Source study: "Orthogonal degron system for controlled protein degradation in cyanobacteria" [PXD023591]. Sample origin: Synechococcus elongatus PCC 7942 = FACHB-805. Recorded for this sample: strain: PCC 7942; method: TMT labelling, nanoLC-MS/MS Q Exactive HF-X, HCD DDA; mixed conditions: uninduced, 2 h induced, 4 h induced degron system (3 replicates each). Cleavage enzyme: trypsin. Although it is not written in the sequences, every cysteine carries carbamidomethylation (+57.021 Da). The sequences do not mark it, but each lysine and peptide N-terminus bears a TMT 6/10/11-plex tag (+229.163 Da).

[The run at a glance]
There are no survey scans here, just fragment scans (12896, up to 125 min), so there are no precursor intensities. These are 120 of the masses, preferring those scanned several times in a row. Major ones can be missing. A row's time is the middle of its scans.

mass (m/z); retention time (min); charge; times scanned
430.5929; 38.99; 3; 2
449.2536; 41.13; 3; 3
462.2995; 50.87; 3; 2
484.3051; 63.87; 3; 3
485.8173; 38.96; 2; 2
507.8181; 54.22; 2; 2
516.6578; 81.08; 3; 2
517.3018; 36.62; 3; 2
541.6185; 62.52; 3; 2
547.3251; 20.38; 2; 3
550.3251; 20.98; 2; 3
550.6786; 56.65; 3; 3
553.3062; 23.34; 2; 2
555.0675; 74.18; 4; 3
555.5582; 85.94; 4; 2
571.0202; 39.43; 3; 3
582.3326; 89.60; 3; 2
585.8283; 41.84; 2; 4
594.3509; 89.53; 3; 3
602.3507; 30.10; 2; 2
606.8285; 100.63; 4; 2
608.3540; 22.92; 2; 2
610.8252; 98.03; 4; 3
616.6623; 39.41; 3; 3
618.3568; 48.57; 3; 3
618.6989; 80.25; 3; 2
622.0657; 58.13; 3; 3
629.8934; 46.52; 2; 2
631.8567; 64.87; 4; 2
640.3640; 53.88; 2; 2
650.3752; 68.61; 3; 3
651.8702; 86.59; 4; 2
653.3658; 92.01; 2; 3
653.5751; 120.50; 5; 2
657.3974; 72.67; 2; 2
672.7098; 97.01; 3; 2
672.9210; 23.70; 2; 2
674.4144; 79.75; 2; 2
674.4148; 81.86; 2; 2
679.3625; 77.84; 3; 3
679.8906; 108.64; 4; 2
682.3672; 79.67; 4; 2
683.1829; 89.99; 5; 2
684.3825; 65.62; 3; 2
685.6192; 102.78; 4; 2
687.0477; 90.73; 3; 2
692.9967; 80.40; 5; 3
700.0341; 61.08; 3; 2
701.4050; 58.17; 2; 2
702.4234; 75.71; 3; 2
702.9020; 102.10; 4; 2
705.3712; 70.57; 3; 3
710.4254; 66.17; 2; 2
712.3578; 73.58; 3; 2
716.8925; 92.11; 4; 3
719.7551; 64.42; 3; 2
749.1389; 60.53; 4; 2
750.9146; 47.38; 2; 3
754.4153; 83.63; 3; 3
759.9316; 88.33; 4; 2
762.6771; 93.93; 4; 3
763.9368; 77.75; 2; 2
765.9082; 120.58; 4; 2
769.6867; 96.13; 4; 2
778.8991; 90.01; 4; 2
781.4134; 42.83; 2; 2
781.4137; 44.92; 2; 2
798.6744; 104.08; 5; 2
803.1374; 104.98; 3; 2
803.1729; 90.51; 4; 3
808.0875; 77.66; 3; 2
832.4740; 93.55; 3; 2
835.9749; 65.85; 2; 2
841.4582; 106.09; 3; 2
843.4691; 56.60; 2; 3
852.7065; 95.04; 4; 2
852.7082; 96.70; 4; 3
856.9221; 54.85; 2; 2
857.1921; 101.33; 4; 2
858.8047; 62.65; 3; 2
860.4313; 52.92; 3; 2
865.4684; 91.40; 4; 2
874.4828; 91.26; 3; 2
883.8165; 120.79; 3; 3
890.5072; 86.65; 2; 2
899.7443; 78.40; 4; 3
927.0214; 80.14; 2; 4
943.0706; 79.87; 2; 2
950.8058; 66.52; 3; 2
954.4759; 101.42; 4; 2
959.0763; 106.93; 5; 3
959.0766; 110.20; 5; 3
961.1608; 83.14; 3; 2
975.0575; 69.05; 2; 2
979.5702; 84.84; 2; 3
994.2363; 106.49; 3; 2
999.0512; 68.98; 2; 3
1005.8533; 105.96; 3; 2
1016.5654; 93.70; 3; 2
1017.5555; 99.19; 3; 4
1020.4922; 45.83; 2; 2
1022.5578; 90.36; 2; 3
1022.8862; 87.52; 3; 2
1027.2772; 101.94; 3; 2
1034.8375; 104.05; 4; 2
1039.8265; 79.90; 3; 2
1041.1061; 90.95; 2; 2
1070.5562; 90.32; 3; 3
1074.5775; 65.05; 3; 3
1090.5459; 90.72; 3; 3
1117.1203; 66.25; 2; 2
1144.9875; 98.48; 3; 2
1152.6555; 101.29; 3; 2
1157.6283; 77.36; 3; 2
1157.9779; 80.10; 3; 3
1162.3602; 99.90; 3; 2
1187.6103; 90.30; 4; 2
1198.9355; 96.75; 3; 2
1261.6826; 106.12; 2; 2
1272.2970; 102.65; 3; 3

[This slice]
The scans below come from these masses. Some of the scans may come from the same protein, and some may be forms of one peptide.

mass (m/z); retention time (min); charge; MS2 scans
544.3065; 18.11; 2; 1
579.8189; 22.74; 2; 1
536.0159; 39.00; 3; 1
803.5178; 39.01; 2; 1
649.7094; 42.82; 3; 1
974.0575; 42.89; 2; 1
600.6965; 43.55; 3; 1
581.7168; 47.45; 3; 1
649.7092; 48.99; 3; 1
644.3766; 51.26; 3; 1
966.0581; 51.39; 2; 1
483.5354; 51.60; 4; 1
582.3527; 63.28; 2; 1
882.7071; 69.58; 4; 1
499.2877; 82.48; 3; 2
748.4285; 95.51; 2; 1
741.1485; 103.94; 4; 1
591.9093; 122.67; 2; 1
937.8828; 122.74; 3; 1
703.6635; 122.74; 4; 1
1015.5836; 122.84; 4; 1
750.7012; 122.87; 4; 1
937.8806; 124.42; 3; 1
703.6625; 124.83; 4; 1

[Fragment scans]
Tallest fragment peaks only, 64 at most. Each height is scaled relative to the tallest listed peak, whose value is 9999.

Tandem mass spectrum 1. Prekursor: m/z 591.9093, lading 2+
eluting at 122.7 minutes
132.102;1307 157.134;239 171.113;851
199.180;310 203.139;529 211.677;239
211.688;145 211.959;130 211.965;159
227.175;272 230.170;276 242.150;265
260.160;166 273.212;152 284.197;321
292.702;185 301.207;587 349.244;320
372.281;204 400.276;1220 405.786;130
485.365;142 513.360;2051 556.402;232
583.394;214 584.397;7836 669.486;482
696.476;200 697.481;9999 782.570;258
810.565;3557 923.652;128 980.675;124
Top hit: AVLALLLGAI
Match probability: 98%
From: Ornithine carbamoyltransferase (argF, Q935Y4)
Peak labels: y1 = 132.102, y2 = 203.139, y3 = 260.160, b1 = 301.207, b2 = 400.276, b3 = 513.360, b4 = 584.397, b5 = 697.481, b6 = 810.565, b7 = 923.652, b8 = 980.675, y3-H2O = 242.150, a1 = 273.212, a2 = 372.281, a3 = 485.365, a4 = 556.402, a5 = 669.486, a6 = 782.570, prec-NH3++ = 583.394, internal-LG = 171.113, internal-LL-CO = 199.180, internal-LL = 227.175, internal-VLA = 284.197, cleaved tag = 230.170

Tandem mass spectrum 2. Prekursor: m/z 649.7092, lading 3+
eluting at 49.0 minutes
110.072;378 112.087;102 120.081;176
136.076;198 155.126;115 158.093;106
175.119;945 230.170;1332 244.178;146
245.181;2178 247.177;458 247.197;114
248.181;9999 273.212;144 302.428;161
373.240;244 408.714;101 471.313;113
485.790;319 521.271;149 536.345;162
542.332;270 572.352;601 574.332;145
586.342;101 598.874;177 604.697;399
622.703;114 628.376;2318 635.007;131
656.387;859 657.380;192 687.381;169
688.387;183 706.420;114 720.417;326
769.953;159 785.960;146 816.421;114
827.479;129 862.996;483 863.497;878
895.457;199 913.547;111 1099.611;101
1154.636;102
Top hit: M(+15.99)NKGELIDQVAVR
Match probability: 90%
From: Bacterial nucleoid protein Hbs (Synpcc7942_2248, Q31KZ1)
Peak labels: y1 = 175.119, y5 = 572.352, y6 = 687.381, y8 = 913.547, y10 = 1099.611, y12++ = 785.960, b6++ = 574.332, b8++ = 688.387, y1-NH3 = 158.093, prec-CH4SO+++ = 628.376, Imm-R-NH3 = 112.087, cleaved tag = 230.170

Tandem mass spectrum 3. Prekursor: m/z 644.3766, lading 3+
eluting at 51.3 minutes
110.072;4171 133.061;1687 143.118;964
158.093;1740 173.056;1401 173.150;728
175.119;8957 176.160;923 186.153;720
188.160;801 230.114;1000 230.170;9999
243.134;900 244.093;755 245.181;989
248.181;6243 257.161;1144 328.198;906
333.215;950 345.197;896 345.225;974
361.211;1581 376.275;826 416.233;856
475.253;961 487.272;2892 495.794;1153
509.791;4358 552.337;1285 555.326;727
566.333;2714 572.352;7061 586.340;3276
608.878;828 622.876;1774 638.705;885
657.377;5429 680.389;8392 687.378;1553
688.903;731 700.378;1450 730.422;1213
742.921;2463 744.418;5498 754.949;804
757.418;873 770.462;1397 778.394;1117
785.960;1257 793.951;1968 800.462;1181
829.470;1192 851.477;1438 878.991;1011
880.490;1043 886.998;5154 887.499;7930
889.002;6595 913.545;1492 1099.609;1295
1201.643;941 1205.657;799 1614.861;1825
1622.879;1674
Relative to scan 2, this peptide measures about 16.00 Da lighter. The peaks in common include scan 2's y1, y5, y6, y8, y10 and y12++. Shifted by that mass, divided by the ion's charge: that scan's b6++ to 566.333, b8++ to 680.389.
Top hit: MNKGELIDQVAVR
Match probability: 99%
From: Bacterial nucleoid protein Hbs (Synpcc7942_2248, Q31KZ1)
Peak labels: y1 = 175.119, y3 = 345.225, y5 = 572.352, y6 = 687.378, y7 = 800.462, y8 = 913.545, y10 = 1099.609, y12++ = 785.960, b1 = 361.211, b2 = 475.253, b5++ = 509.791, b6++ = 566.333, b7++ = 622.876, b8++ = 680.389, b9++ = 744.418, b10++ = 793.951, b11++ = 829.470, y1-NH3 = 158.093, y2-NH3 = 257.161, y3-NH3 = 328.198, y5-NH3 = 555.326, a1 = 333.215, prec-NH3+++ = 638.705, internal-EL = 243.134, internal-DQ = 244.093, cleaved tag = 230.170

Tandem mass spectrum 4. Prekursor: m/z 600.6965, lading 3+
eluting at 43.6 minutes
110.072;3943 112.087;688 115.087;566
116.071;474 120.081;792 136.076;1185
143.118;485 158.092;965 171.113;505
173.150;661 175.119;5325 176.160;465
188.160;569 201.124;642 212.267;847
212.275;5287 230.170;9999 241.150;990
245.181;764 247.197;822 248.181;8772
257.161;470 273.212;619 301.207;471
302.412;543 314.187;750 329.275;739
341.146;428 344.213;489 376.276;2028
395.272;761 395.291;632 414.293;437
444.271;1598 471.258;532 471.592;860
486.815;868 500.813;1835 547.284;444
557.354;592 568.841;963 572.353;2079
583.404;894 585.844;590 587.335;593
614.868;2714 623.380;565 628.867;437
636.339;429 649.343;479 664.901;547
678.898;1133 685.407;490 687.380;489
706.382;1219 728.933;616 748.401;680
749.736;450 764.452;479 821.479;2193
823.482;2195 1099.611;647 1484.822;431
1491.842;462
Relative to scan 3, this peptide measures about 131.04 Da lighter. Recurring here: that scan's y1, y5, y6 and y10. Moved by the same mass, divided by the ion's charge: scan 3's b2 to 344.213 (b1 here), b5++ to 444.271 (b4++ here), b6++ to 500.813 (b5++ here), b7++ to 557.354 (b6++ here), b8++ to 614.868 (b7++ here).
Top hit: NKGELIDQVAVR
Match probability: 99%
From: Bacterial nucleoid protein Hbs (Synpcc7942_2248, Q31KZ1)
Peak labels: y1 = 175.119, y5 = 572.353, y6 = 687.380, y10 = 1099.611, y11++ = 728.933, b1 = 344.213, b4++ = 444.271, b5++ = 500.813, b6++ = 557.354, b7++ = 614.868, b8++ = 678.898, y1-NH3 = 158.092, y2-NH3 = 257.161, Imm-R-NH3 = 112.087, cleaved tag = 230.170

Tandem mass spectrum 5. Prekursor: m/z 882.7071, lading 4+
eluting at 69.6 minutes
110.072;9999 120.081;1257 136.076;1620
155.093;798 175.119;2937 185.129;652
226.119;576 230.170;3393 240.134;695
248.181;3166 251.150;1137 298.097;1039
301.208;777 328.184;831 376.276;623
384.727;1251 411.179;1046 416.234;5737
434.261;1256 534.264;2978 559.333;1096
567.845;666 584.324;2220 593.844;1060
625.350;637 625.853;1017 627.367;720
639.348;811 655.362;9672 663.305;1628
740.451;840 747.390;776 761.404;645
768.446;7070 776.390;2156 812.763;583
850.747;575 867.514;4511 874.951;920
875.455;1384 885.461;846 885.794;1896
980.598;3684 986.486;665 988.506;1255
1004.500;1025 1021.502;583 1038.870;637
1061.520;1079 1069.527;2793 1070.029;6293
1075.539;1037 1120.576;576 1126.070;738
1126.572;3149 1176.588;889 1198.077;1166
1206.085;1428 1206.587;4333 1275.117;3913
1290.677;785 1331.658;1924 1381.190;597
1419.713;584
Top hit: ADPAAIVLHCLPAHREEEITAEVLEGSQSR
Match probability: 99%
From: Ornithine carbamoyltransferase (argF, Q935Y4)
Peak labels: y1 = 175.119, y5 = 534.264, y6 = 663.305, y7 = 776.390, y8 = 875.455, y9 = 1004.500, y10 = 1075.539, y11 = 1176.588, y19++ = 1069.527, y20++ = 1126.070, y21++ = 1206.085, b1 = 301.208, b2 = 416.234, b4 = 584.324, b5 = 655.362, b6 = 768.446, b7 = 867.514, b8 = 980.598, b9++ = 559.333, b10++ = 639.348, y9-H2O = 986.486, a5 = 627.367, a6 = 740.451, internal-AI = 185.129, internal-PAA = 240.134, internal-LH = 251.150, internal-HC = 298.097, internal-LHC = 411.179, Imm-H = 110.072, cleaved tag = 230.170, y19++ iso1 = 1070.029

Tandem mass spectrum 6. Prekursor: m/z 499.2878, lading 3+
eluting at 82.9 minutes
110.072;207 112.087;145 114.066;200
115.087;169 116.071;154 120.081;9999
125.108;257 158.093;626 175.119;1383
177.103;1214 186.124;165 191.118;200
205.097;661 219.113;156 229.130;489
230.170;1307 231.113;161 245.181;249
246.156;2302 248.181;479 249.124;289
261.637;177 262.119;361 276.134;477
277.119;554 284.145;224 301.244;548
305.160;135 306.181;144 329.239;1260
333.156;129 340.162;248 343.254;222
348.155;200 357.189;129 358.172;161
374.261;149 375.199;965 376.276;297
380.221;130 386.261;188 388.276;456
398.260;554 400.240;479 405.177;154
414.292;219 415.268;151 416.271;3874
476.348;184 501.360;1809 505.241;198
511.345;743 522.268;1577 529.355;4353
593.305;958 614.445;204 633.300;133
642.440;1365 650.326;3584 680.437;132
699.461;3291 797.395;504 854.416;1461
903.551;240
Top hit: VSILGFGAFEAR
Match probability: 99%
From: Bacterial nucleoid protein Hbs (Synpcc7942_2248, Q31KZ1)
Peak labels: y1 = 175.119, y2 = 246.156, y3 = 375.199, y4 = 522.268, y4++ = 261.637, y5 = 593.305, y6 = 650.326, y7 = 797.395, y8 = 854.416, b1 = 329.239, b2 = 416.271, b3 = 529.355, b4 = 642.440, b5 = 699.461, b7 = 903.551, y1-NH3 = 158.093, y2-NH3 = 229.130, y3-H2O = 357.189, y3-NH3 = 358.172, y4-NH3 = 505.241, y6-NH3 = 633.300, b2-H2O = 398.260, b3-H2O = 511.345, a1 = 301.244, a2 = 388.276, a3 = 501.360, a4 = 614.445, internal-GF-CO = 177.103, internal-AF-CO = 191.118, internal-GF = 205.097, internal-AF = 219.113, internal-FE-CO = 249.124, internal-GFG = 262.119, internal-FGA = 276.134, internal-FE = 277.119, internal-GFGA = 333.156, internal-AFE = 348.155, internal-GAFE = 405.177, Imm-R-NH3 = 112.087, Imm-F = 120.081, cleaved tag = 230.170

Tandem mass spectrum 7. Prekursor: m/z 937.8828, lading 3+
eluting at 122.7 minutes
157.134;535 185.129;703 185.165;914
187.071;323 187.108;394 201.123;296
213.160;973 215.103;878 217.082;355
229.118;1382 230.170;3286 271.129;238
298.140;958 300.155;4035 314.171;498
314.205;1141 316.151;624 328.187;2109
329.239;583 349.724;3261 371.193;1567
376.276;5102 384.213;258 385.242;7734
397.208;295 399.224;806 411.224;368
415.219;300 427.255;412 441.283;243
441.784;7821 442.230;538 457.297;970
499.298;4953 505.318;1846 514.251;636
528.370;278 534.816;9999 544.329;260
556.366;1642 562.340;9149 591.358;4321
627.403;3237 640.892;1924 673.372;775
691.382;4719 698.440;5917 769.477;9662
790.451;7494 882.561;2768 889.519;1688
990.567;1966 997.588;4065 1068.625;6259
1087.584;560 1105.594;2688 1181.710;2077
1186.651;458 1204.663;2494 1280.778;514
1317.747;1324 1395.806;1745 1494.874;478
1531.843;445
Top hit: VQVAAAIDALVDVIVDTVVEGEK
Match probability: 99%
From: Bacterial nucleoid protein Hbs (Synpcc7942_2248, Q31KZ1)
Peak labels: y1 = 376.276, y2 = 505.318, y3 = 562.340, y4 = 691.382, y5 = 790.451, y6 = 889.519, y7 = 990.567, y8 = 1105.594, y9 = 1204.663, y10 = 1317.747, y12 = 1531.843, b1 = 329.239, b2 = 457.297, b3 = 556.366, b4 = 627.403, b5 = 698.440, b6 = 769.477, b7 = 882.561, b8 = 997.588, b9 = 1068.625, b10 = 1181.710, b11 = 1280.778, b12 = 1395.806, b13 = 1494.874, y3-H2O = 544.329, y4-H2O = 673.372, y8-H2O = 1087.584, y9-H2O = 1186.651, a3 = 528.370, internal-AI-CO = 157.134, internal-AI = 185.129, internal-LV-CO = 185.165, internal-DA = 187.071, internal-VD-CO = 187.108, internal-TV = 201.123, internal-LV = 213.160, internal-VD = 215.103, internal-DT = 217.082, internal-ID = 229.118, internal-VDT-H2O = 298.140, internal-AID = 300.155, internal-VDV = 314.171, internal-VDT = 316.151, internal-LVD = 328.187, internal-AAID = 371.193, internal-DALV = 399.224, internal-VDTV = 415.219, internal-LVDV = 427.255, cleaved tag = 230.170

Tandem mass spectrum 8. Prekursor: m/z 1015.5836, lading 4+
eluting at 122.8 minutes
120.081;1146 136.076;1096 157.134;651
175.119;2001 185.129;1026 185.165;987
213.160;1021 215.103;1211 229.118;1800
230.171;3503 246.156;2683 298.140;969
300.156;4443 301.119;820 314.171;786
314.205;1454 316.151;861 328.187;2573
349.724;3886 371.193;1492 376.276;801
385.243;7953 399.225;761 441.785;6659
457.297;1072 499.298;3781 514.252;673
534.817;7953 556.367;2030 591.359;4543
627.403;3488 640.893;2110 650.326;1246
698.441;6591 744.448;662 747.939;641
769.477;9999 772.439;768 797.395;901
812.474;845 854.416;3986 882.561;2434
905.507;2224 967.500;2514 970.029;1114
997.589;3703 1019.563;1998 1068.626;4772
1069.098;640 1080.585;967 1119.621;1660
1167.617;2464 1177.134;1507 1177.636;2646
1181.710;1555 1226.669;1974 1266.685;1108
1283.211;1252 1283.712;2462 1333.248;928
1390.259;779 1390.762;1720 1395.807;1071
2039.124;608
Relative to scan 7, the neutral mass is about 1247.68 Da heavier. The peaks in common include scan 7's b4, b5, b6, b7, b8, b9, b10 and b12.
Top hit: VQVAAAIDALVDVIVDTVVEGEKVSILGFGAFEAR
Match probability: 90%
From: Bacterial nucleoid protein Hbs (Synpcc7942_2248, Q31KZ1)
Peak labels: y1 = 175.119, y2 = 246.156, y6 = 650.326, y7 = 797.395, y8 = 854.416, y9 = 967.500, y10 = 1080.585, y11 = 1167.617, y12 = 1266.685, y13++ = 812.474, y15++ = 905.507, y16++ = 970.029, y17++ = 1019.563, y18++ = 1069.098, y19++ = 1119.621, y20++ = 1177.134, y21++ = 1226.669, y22++ = 1283.211, y24++ = 1390.259, b2 = 457.297, b3 = 556.367, b4 = 627.403, b5 = 698.441, b6 = 769.477, b7 = 882.561, b8 = 997.589, b9 = 1068.626, b10 = 1181.710, b12 = 1395.807, internal-AI-CO = 157.134, internal-AI = 185.129, internal-LV-CO = 185.165, internal-LV = 213.160, internal-VD = 215.103, internal-ID = 229.118, internal-VDT-H2O = 298.140, internal-AID = 300.156, internal-VDV = 314.171, internal-SIL = 314.205, internal-VDT = 316.151, internal-LVD = 328.187, internal-AAID = 371.193, internal-DALV = 399.225, Imm-F = 120.081, cleaved tag = 230.171, y20++ iso1 = 1177.636, y22++ iso1 = 1283.712, y24++ iso1 = 1390.762

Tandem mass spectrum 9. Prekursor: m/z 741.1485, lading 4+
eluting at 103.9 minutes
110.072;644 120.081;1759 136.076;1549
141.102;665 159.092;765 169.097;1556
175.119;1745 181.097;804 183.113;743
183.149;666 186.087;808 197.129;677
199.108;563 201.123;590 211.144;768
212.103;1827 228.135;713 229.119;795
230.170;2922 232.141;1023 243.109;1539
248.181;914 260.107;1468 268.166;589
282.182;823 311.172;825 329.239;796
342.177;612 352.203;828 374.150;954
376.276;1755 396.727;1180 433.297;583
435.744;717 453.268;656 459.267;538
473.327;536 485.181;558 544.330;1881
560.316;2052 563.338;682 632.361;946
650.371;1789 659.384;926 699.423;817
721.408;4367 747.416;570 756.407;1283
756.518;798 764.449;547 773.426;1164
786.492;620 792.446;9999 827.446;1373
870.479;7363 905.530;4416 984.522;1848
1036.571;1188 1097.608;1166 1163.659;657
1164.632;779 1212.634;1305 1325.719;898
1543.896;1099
Top hit: VSFSAAIMQMGGQVLDLNPNVTQVGR
Match probability: 99%
From: Ornithine carbamoyltransferase (argF, Q935Y4)
Peak labels: y1 = 175.119, y2 = 232.141, y4 = 459.267, y5 = 560.316, y6 = 659.384, y7 = 773.426, y8 = 870.479, y8++ = 435.744, y9 = 984.522, y10 = 1097.608, y11 = 1212.634, y12 = 1325.719, b1 = 329.239, b3 = 563.338, b4 = 650.371, b5 = 721.408, b6 = 792.446, b7 = 905.530, b8 = 1036.571, b9 = 1164.632, y7-NH3 = 756.407, b4-H2O = 632.361, a6 = 764.449, internal-VT-H2O = 183.113, internal-GQ = 186.087, internal-VT = 201.123, internal-NP = 212.103, internal-QV = 228.135, internal-LD = 229.119, internal-GGQ = 243.109, internal-MQ = 260.107, internal-PNV = 311.172, internal-GGQV = 342.177, internal-QMGG = 374.150, Imm-F = 120.081, cleaved tag = 230.170
Probably co-isolated: TVNPDAPALPTLPLAVETIQGLLPHR (4+), giving b3 = 544.330, b6 = 827.446, y10 = 1163.659, y14 = 1543.896

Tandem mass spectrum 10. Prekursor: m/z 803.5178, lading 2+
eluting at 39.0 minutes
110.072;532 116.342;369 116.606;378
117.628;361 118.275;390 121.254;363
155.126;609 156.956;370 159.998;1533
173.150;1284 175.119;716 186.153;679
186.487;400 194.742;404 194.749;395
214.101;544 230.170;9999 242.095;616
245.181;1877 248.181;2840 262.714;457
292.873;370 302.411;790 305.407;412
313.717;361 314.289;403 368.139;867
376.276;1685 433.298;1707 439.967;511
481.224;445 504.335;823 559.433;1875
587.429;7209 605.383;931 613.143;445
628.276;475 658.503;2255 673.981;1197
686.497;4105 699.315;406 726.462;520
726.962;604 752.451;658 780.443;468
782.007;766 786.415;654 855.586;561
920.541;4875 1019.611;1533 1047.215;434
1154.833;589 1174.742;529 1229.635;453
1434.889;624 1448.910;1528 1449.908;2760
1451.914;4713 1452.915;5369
Top hit: KVPAFTAGK
Match probability: 99%
From: Bacterial nucleoid protein Hbs (Synpcc7942_2248, Q31KZ1)
Peak labels: y1 = 376.276, y2 = 433.298, y3 = 504.335, y4 = 605.383, y5 = 752.451, y7 = 920.541, y8 = 1019.611, b1 = 587.429, b2 = 686.497, a1 = 559.433, a2 = 658.503, cleaved tag = 230.170

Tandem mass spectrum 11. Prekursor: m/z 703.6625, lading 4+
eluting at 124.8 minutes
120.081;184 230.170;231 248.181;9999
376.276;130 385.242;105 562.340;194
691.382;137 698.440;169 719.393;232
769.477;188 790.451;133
The same neutral mass as scan 7, in a different charge state, but 2 min later. Recurring here: that scan's b5, b6, y1, y3, y4 and y5.
Top hit: VQVAAAIDALVDVIVDTVVEGEK
Match probability: 90%
From: Bacterial nucleoid protein Hbs (Synpcc7942_2248, Q31KZ1)
Peak labels: y1 = 376.276, y3 = 562.340, y4 = 691.382, y5 = 790.451, b5 = 698.440, b6 = 769.477, cleaved tag = 230.170

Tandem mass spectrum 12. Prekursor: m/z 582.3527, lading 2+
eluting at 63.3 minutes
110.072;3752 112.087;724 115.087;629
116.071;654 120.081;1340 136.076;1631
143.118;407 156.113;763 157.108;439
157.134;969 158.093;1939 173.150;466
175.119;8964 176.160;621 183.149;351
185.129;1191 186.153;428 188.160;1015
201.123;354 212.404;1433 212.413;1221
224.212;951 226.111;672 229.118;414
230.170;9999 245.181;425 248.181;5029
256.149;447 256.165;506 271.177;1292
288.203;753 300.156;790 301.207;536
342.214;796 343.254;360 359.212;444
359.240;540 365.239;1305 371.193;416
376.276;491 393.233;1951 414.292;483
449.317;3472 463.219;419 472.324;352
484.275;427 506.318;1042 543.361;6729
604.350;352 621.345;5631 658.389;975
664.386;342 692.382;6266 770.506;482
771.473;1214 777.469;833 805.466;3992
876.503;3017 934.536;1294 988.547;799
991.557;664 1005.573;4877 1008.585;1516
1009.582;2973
Top hit: YLDALAIR
Match probability: 99%
From: Ornithine carbamoyltransferase (argF, Q935Y4)
Peak labels: y1 = 175.119, y2 = 288.203, y3 = 359.240, y4 = 472.324, y5 = 543.361, y6 = 658.389, y7 = 771.473, b1 = 393.233, b2 = 506.318, b3 = 621.345, b4 = 692.382, b5 = 805.466, b6 = 876.503, y1-H2O = 157.108, y1-NH3 = 158.093, y2-NH3 = 271.177, y3-NH3 = 342.214, a1 = 365.239, a4 = 664.386, a5 = 777.469, internal-AL-CO = 157.134, internal-AL = 185.129, internal-LD-CO = 201.123, internal-LD = 229.118, internal-ALA = 256.165, internal-LDA = 300.156, internal-DALA = 371.193, Imm-R-NH3 = 112.087, Imm-Y = 136.076, cleaved tag = 230.170

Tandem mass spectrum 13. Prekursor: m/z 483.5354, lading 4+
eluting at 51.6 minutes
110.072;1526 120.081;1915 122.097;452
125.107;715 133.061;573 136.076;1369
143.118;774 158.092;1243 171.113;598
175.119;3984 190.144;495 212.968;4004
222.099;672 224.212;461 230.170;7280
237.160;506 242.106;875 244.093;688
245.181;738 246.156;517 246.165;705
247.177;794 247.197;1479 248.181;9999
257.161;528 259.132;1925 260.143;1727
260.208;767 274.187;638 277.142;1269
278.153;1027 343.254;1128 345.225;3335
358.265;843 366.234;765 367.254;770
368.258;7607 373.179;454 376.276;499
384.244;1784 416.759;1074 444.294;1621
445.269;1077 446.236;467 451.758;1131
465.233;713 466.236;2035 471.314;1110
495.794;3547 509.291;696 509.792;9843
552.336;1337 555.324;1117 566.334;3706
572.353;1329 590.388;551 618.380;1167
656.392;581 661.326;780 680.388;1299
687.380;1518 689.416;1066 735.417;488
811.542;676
The same neutral mass as scan 3, in a different charge state and at about the same time. Shared peaks include scan 3's b5++, b6++, b8++, y1, y3, y5 and y6.
Top hit: MNKGELIDQVAVR
Match probability: 99%
From: Bacterial nucleoid protein Hbs (Synpcc7942_2248, Q31KZ1)
Peak labels: y1 = 175.119, y2 = 274.187, y3 = 345.225, y4 = 444.294, y5 = 572.353, y6 = 687.380, b3++ = 416.759, b4++ = 445.269, b5++ = 509.792, b6++ = 566.334, b8++ = 680.388, y1-NH3 = 158.092, y2-NH3 = 257.161, y5-NH3 = 555.324, b9-H2O++ = 735.417, cleaved tag = 230.170

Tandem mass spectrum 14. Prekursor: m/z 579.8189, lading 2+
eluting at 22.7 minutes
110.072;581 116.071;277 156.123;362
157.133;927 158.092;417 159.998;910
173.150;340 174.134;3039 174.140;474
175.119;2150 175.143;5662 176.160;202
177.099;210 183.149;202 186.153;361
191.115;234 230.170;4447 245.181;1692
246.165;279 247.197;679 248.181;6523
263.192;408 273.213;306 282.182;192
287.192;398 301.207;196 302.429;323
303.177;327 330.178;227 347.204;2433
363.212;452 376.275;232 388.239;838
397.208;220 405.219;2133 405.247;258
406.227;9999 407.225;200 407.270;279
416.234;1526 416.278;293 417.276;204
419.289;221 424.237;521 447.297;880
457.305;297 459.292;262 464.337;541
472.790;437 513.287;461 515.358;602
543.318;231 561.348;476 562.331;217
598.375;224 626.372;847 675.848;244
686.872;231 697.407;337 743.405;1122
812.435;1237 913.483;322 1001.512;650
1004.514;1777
Top hit: GEPIADTAR
Match probability: 99%
From: Ornithine carbamoyltransferase (argF, Q935Y4)
Peak labels: y1 = 175.119, y3 = 347.204, y7 = 743.405, b1 = 287.192, b2 = 416.234, b3 = 513.287, b4 = 626.372, b5 = 697.407, b6 = 812.435, b7 = 913.483, y1-NH3 = 158.092, y3-NH3 = 330.178, a2 = 388.239, a4 = 598.375, cleaved tag = 230.170

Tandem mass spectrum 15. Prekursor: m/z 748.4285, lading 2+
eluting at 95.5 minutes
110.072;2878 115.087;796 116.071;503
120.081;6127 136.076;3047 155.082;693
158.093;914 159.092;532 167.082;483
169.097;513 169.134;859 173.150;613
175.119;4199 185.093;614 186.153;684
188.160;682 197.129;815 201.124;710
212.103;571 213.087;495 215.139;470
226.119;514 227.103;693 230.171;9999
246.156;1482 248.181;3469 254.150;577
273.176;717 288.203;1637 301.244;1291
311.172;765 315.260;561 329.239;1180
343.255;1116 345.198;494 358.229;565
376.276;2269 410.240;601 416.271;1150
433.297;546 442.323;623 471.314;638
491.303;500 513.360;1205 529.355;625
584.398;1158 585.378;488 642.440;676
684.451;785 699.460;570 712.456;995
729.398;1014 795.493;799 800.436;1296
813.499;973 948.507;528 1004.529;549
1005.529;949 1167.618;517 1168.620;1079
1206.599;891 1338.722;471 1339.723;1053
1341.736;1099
The same neutral mass as scan 6, at another charge, but 13 min later. The peaks in common include scan 6's b1, b2, b3, b4, b5, y1 and y2.
Top hit: VSILGFGAFEAR
Match probability: 99%
From: Bacterial nucleoid protein Hbs (Synpcc7942_2248, Q31KZ1)
Peak labels: y1 = 175.119, y2 = 246.156, y11 = 1167.618, b1 = 329.239, b2 = 416.271, b3 = 529.355, b4 = 642.440, b5 = 699.460, y1-NH3 = 158.093, a1 = 301.244, Imm-F = 120.081, cleaved tag = 230.171

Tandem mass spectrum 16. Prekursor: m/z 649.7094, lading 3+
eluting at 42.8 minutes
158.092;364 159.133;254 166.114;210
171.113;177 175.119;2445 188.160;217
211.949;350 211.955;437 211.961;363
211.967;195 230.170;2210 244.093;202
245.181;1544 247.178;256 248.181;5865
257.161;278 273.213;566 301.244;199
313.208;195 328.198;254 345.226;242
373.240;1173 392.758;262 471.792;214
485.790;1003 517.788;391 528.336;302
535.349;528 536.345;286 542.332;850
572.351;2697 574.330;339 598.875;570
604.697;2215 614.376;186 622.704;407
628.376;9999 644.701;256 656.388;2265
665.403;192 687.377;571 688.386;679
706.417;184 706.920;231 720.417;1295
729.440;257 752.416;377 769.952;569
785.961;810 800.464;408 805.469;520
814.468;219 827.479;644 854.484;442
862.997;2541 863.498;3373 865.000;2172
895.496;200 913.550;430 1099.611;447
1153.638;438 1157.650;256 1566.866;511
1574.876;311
Same precursor as scan 2, but 6 min earlier. Recurring here: scan 2's b6++, b8++, y1, y5, y6, y8, y10 and y12++.
Top hit: M(+15.99)NKGELIDQVAVR
Match probability: 99%
From: Bacterial nucleoid protein Hbs (Synpcc7942_2248, Q31KZ1)
Peak labels: y1 = 175.119, y3 = 345.226, y5 = 572.351, y6 = 687.377, y7 = 800.464, y8 = 913.550, y10 = 1099.611, y12++ = 785.961, b5++ = 517.788, b6++ = 574.330, b8++ = 688.386, b9++ = 752.416, y1-NH3 = 158.092, y2-NH3 = 257.161, y3-NH3 = 328.198, prec-CH4SO+++ = 628.376, cleaved tag = 230.170

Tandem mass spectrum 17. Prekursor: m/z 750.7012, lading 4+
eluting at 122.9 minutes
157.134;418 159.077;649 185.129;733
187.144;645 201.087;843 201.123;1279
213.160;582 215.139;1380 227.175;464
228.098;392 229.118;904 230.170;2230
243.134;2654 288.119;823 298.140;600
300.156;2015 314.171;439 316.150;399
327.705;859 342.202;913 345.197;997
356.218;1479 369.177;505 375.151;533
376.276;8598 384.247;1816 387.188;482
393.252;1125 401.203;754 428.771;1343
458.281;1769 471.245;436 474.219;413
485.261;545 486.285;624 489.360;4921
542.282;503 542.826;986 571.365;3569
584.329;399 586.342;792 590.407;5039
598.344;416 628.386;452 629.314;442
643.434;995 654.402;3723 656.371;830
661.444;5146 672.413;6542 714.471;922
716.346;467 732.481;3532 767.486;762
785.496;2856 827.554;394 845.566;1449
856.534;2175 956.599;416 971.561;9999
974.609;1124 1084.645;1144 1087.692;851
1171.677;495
Top hit: DLLTLADLSSAEVLEILELAATLK
Match probability: 90%
From: Ornithine carbamoyltransferase (argF, Q935Y4)
Peak labels: y1 = 376.276, y2 = 489.360, y3 = 590.407, y4 = 661.444, y5 = 732.481, y6 = 845.566, y7 = 974.609, y8 = 1087.692, b1 = 345.197, b2 = 458.281, b3 = 571.365, b4 = 672.413, b5 = 785.496, b6 = 856.534, b7 = 971.561, b8 = 1084.645, b9 = 1171.677, y4-H2O = 643.434, y5-H2O = 714.471, y6-H2O = 827.554, y7-H2O = 956.599, b4-H2O = 654.402, b5-H2O = 767.486, internal-LA-CO = 157.134, internal-SA = 159.077, internal-LA = 185.129, internal-LT-CO = 187.144, internal-AE = 201.087, internal-LS = 201.123, internal-VL = 213.160, internal-LT = 215.139, internal-LL = 227.175, internal-DL = 229.118, internal-LE = 243.134, internal-SAE = 288.119, internal-DLS-H2O = 298.140, internal-LAD = 300.156, internal-ELA = 314.171, internal-DLS = 316.150, internal-EVL = 342.202, internal-LEI = 356.218, internal-SSAE = 375.151, internal-ADLS = 387.188, internal-TLAD = 401.203, internal-EVLE = 471.245, internal-EILE = 485.261, cleaved tag = 230.170

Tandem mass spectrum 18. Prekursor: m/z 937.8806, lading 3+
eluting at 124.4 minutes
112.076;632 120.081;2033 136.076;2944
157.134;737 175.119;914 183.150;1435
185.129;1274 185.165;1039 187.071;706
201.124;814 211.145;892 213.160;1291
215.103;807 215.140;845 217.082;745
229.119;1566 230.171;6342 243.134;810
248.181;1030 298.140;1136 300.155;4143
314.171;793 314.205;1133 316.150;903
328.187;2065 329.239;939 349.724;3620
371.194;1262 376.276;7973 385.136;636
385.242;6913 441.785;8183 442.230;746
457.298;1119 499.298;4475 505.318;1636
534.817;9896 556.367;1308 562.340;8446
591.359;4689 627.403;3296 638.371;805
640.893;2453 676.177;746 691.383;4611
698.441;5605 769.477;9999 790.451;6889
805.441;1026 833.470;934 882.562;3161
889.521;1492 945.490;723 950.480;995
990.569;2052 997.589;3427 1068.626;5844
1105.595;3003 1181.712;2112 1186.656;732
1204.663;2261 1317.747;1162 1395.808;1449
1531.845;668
Same neutral mass as scan 11, in a different charge state and at about the same time. Shared peaks include scan 11's b5, b6, y1, y3, y4 and y5.
Top hit: VQVAAAIDALVDVIVDTVVEGEK
Match probability: 99%
From: Bacterial nucleoid protein Hbs (Synpcc7942_2248, Q31KZ1)
Peak labels: y1 = 376.276, y2 = 505.318, y3 = 562.340, y4 = 691.383, y5 = 790.451, y6 = 889.521, y7 = 990.569, y8 = 1105.595, y9 = 1204.663, y10 = 1317.747, y12 = 1531.845, b1 = 329.239, b2 = 457.298, b3 = 556.367, b4 = 627.403, b5 = 698.441, b6 = 769.477, b7 = 882.562, b8 = 997.589, b9 = 1068.626, b10 = 1181.712, b12 = 1395.808, y9-H2O = 1186.656, internal-AI-CO = 157.134, internal-AI = 185.129, internal-LV-CO = 185.165, internal-DA = 187.071, internal-TV = 201.124, internal-LV = 213.160, internal-VD = 215.103, internal-DT = 217.082, internal-ID = 229.119, internal-VDT-H2O = 298.140, internal-AID = 300.155, internal-VDV = 314.171, internal-VDT = 316.150, internal-LVD = 328.187, internal-AAID = 371.194, cleaved tag = 230.171

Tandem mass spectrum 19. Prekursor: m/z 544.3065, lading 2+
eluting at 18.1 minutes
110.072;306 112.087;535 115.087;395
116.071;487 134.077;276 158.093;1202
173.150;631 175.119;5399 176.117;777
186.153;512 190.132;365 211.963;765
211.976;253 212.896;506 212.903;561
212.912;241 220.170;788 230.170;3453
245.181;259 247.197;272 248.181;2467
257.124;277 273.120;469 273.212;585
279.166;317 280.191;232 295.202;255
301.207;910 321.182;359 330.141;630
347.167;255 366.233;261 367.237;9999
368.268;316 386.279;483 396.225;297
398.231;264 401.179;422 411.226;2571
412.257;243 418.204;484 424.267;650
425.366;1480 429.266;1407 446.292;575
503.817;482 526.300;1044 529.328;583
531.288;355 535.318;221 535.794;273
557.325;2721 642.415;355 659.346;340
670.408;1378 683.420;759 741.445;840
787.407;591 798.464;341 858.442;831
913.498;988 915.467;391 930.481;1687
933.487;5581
Top hit: AQQIAGDR
Match probability: 99%
From: Ornithine carbamoyltransferase (argF, Q935Y4)
Peak labels: y1 = 175.119, y3 = 347.167, y4 = 418.204, y5 = 531.288, y6 = 659.346, y7 = 787.407, b1 = 301.207, b2 = 429.266, b3 = 557.325, b4 = 670.408, b5 = 741.445, b6 = 798.464, b7 = 913.498, y1-NH3 = 158.093, y2-NH3 = 273.120, y3-NH3 = 330.141, y4-NH3 = 401.179, a1 = 273.212, a3 = 529.328, a4 = 642.415, prec-NH3++ = 535.794, Imm-R-NH3 = 112.087, cleaved tag = 230.170

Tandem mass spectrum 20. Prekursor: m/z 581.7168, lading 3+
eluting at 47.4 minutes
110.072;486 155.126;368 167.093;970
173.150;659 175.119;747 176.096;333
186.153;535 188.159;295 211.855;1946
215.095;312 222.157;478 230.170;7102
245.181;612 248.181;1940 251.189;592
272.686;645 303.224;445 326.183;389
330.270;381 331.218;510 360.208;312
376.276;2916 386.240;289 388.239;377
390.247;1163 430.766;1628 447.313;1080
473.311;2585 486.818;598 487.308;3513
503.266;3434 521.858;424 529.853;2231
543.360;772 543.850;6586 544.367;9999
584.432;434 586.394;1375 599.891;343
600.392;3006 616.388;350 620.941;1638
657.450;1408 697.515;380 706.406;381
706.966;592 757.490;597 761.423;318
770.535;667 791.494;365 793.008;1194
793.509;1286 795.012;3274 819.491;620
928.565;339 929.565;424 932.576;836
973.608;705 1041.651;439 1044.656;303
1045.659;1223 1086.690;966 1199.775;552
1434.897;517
Top hit: TGDKILIPAK
Match probability: 99%
From: Bacterial nucleoid protein Hbs (Synpcc7942_2248, Q31KZ1)
Peak labels: y1 = 376.276, y2 = 447.313, y3 = 544.367, y3++ = 272.686, y4 = 657.450, y5 = 770.535, y7++ = 620.941, y9++ = 706.966, b1 = 331.218, b2 = 388.239, b3 = 503.266, b4++ = 430.766, b5 = 973.608, b5++ = 487.308, b6 = 1086.690, b6++ = 543.850, b7 = 1199.775, b7++ = 600.392, a1 = 303.224, internal-KIL = 584.432, internal-KILI = 697.515, cleaved tag = 230.170

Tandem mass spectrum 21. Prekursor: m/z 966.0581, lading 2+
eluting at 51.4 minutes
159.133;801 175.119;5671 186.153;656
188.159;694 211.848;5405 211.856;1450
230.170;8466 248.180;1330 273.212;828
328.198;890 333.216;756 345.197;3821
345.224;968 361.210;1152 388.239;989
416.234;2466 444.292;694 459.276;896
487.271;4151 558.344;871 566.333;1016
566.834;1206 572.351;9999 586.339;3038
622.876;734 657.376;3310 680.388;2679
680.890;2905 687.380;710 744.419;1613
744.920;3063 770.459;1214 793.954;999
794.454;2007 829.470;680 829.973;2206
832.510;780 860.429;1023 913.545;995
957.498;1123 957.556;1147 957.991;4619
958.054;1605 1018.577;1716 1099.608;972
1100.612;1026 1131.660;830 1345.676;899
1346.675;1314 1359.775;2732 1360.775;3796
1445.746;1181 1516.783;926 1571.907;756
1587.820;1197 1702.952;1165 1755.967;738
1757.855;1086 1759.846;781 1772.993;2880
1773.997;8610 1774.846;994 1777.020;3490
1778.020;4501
Same neutral mass as scan 3, in a different charge state and at about the same time. Shared peaks include that scan's b10++, b11++, y1, y3, y5, y6, y8 and y10.
Top hit: MNKGELIDQVAVR
Match probability: 99%
From: Bacterial nucleoid protein Hbs (Synpcc7942_2248, Q31KZ1)
Peak labels: y1 = 175.119, y3 = 345.224, y4 = 444.292, y5 = 572.351, y6 = 687.380, y8 = 913.545, y10 = 1099.608, b1 = 361.210, b3 = 832.510, b5 = 1018.577, b6 = 1131.660, b6++ = 566.333, b7++ = 622.876, b8 = 1359.775, b8++ = 680.388, b9++ = 744.419, b10++ = 793.954, b11++ = 829.470, y3-NH3 = 328.198, a1 = 333.216, prec-NH3++ = 957.556, cleaved tag = 230.170, b6++ iso1 = 566.834, b8++ iso1 = 680.890, prec-NH3++ iso1 = 958.054, y10 iso1 = 1100.612, b8 iso1 = 1360.775

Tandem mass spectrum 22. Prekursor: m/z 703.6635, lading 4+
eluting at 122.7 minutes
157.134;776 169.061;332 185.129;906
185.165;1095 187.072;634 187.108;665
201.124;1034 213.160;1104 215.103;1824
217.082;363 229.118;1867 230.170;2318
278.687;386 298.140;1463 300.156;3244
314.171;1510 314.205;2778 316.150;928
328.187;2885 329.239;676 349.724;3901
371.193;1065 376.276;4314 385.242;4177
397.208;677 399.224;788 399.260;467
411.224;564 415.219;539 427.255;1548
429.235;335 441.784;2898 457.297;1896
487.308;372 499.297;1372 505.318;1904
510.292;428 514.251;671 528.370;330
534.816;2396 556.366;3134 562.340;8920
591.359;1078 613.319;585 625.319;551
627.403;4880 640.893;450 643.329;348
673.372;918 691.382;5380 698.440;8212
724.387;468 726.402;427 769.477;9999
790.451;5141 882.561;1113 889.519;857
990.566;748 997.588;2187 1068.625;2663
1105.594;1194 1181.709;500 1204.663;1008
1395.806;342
Same neutral mass as scan 7, at another charge and at about the same time. Shared peaks include that scan's y2, y3, y4, y5, y6, y7, y8 and y9.
Top hit: VQVAAAIDALVDVIVDTVVEGEK
Match probability: 99%
From: Bacterial nucleoid protein Hbs (Synpcc7942_2248, Q31KZ1)
Peak labels: y1 = 376.276, y2 = 505.318, y3 = 562.340, y4 = 691.382, y5 = 790.451, y6 = 889.519, y7 = 990.566, y8 = 1105.594, y9 = 1204.663, b1 = 329.239, b2 = 457.297, b3 = 556.366, b4 = 627.403, b5 = 698.440, b6 = 769.477, b7 = 882.561, b8 = 997.588, b9 = 1068.625, b10 = 1181.709, b12 = 1395.806, y2-H2O = 487.308, y4-H2O = 673.372, a3 = 528.370, internal-AI-CO = 157.134, internal-AI = 185.129, internal-LV-CO = 185.165, internal-DA = 187.072, internal-VD-CO = 187.108, internal-TV = 201.124, internal-LV = 213.160, internal-VD = 215.103, internal-DT = 217.082, internal-ID = 229.118, internal-VDT-H2O = 298.140, internal-AID = 300.156, internal-VDV = 314.171, internal-VDT = 316.150, internal-LVD = 328.187, internal-AAID = 371.193, internal-DALV = 399.224, internal-VDTV = 415.219, internal-LVDV = 427.255, internal-IVDT = 429.235, cleaved tag = 230.170

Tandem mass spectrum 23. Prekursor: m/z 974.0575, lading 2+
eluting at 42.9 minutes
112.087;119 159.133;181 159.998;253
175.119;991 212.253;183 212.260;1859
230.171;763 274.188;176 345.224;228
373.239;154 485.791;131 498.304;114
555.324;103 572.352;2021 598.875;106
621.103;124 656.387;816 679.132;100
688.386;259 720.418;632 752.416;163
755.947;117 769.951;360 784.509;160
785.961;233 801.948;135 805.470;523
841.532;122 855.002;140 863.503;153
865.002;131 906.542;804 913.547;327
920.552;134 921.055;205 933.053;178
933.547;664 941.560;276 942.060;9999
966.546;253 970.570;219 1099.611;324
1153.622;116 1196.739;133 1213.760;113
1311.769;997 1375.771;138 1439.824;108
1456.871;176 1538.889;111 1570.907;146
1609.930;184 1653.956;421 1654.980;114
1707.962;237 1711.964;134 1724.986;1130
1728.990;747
The same neutral mass as scan 2, at another charge, but 6 min earlier. The peaks in common include scan 2's b8++, y1, y5, y8, y10 and y12++.
Top hit: M(+15.99)NKGELIDQVAVR
Match probability: 99%
From: Bacterial nucleoid protein Hbs (Synpcc7942_2248, Q31KZ1)
Peak labels: y1 = 175.119, y2 = 274.188, y3 = 345.224, y5 = 572.352, y8 = 913.547, y10 = 1099.611, y11 = 1456.871, y12 = 1570.907, y12++ = 785.961, b8 = 1375.771, b8++ = 688.386, b9++ = 752.416, b10++ = 801.948, y5-NH3 = 555.324, b3-CH4SO = 784.509, b4-CH4SO = 841.532, b5-CH4SO = 970.570, b7-CH4SO = 1196.739, b8-CH4SO = 1311.769, b9-CH4SO = 1439.824, b10-CH4SO = 1538.889, b11-CH4SO = 1609.930, prec-CH4SO++ = 942.060, Imm-R-NH3 = 112.087, cleaved tag = 230.171

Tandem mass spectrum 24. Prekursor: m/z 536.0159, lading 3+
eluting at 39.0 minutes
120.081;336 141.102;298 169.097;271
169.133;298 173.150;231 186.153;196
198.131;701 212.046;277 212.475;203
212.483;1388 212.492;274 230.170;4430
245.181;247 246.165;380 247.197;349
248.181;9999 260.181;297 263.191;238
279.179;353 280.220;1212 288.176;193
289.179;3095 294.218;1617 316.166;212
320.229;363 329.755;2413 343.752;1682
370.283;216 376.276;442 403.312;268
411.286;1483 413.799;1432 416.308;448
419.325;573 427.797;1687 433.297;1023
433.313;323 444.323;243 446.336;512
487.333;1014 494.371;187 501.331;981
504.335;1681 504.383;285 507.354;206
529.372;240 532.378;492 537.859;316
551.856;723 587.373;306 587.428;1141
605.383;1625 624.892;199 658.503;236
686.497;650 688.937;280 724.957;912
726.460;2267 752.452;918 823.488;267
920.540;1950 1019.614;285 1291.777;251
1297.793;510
Same neutral mass as scan 10, at another charge and at about the same time. Recurring here: scan 10's b2, y1, y2, y3, y4, y5, y7 and y8.
Top hit: KVPAFTAGK
Match probability: 99%
From: Bacterial nucleoid protein Hbs (Synpcc7942_2248, Q31KZ1)
Peak labels: y1 = 376.276, y2 = 433.297, y3 = 504.335, y4 = 605.383, y5 = 752.452, y6 = 823.488, y7 = 920.540, y8 = 1019.614, b1 = 587.428, b1++ = 294.218, b2 = 686.497, b2++ = 343.752, b4++ = 427.797, b5++ = 501.331, b6++ = 551.856, b7++ = 587.373, a2 = 658.503, internal-PAF = 316.166, Imm-F = 120.081, cleaved tag = 230.170

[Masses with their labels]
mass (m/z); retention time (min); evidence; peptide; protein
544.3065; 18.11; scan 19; AQQIAGDR; argF
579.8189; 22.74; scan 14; GEPIADTAR; argF
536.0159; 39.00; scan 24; KVPAFTAGK; Bacterial nucleoid protein Hbs (Q31KZ1)
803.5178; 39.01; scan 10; KVPAFTAGK; Bacterial nucleoid protein Hbs (Q31KZ1)
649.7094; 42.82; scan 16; M(+15.99)NKGELIDQVAVR; Bacterial nucleoid protein Hbs (Q31KZ1)
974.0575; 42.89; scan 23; M(+15.99)NKGELIDQVAVR; Bacterial nucleoid protein Hbs (Q31KZ1)
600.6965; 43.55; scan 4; NKGELIDQVAVR; Bacterial nucleoid protein Hbs (Q31KZ1)
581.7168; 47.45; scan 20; TGDKILIPAK; Bacterial nucleoid protein Hbs (Q31KZ1)
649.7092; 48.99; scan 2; M(+15.99)NKGELIDQVAVR; Bacterial nucleoid protein Hbs (Q31KZ1)
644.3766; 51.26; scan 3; MNKGELIDQVAVR; Bacterial nucleoid protein Hbs (Q31KZ1)
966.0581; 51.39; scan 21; MNKGELIDQVAVR; Bacterial nucleoid protein Hbs (Q31KZ1)
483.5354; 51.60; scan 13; MNKGELIDQVAVR; Bacterial nucleoid protein Hbs (Q31KZ1)
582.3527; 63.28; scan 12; YLDALAIR; argF
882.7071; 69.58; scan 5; ADPAAIVLHCLPAHREEEITAEVLEGSQSR; argF
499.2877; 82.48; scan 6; VSILGFGAFEAR; Bacterial nucleoid protein Hbs (Q31KZ1)
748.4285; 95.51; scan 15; VSILGFGAFEAR; Bacterial nucleoid protein Hbs (Q31KZ1)
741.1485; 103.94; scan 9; VSFSAAIMQMGGQVLDLNPNVTQVGR; argF
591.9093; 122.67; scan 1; AVLALLLGAI; argF
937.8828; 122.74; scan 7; VQVAAAIDALVDVIVDTVVEGEK; Bacterial nucleoid protein Hbs (Q31KZ1)
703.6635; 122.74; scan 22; VQVAAAIDALVDVIVDTVVEGEK; Bacterial nucleoid protein Hbs (Q31KZ1)
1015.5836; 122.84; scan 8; VQVAAAIDALVDVIVDTVVEGEKVSILGFGAFEAR; Bacterial nucleoid protein Hbs (Q31KZ1)
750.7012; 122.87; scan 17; DLLTLADLSSAEVLEILELAATLK; argF
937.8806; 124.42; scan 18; VQVAAAIDALVDVIVDTVVEGEK; Bacterial nucleoid protein Hbs (Q31KZ1)
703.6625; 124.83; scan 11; VQVAAAIDALVDVIVDTVVEGEK; Bacterial nucleoid protein Hbs (Q31KZ1)

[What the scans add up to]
- Scans 1, 5, 9, 12, 14, 17 and 19: 7 peptides of Ornithine carbamoyltransferase (argF, Q935Y4). These scans cover residues 7-30, 55-89, 94-101, 193-200, 253-282 and 296-305 of its 305 residues.
- Scans 2, 3, 4, 6, 7, 8, 10, 11, 13, 15, 16, 18, 20, 21, 22, 23 and 24: 7 peptides of Bacterial nucleoid protein Hbs (Synpcc7942_2248, Q31KZ1). These scans cover residues 1-13, 19-53 and 65-83 of its 91 residues.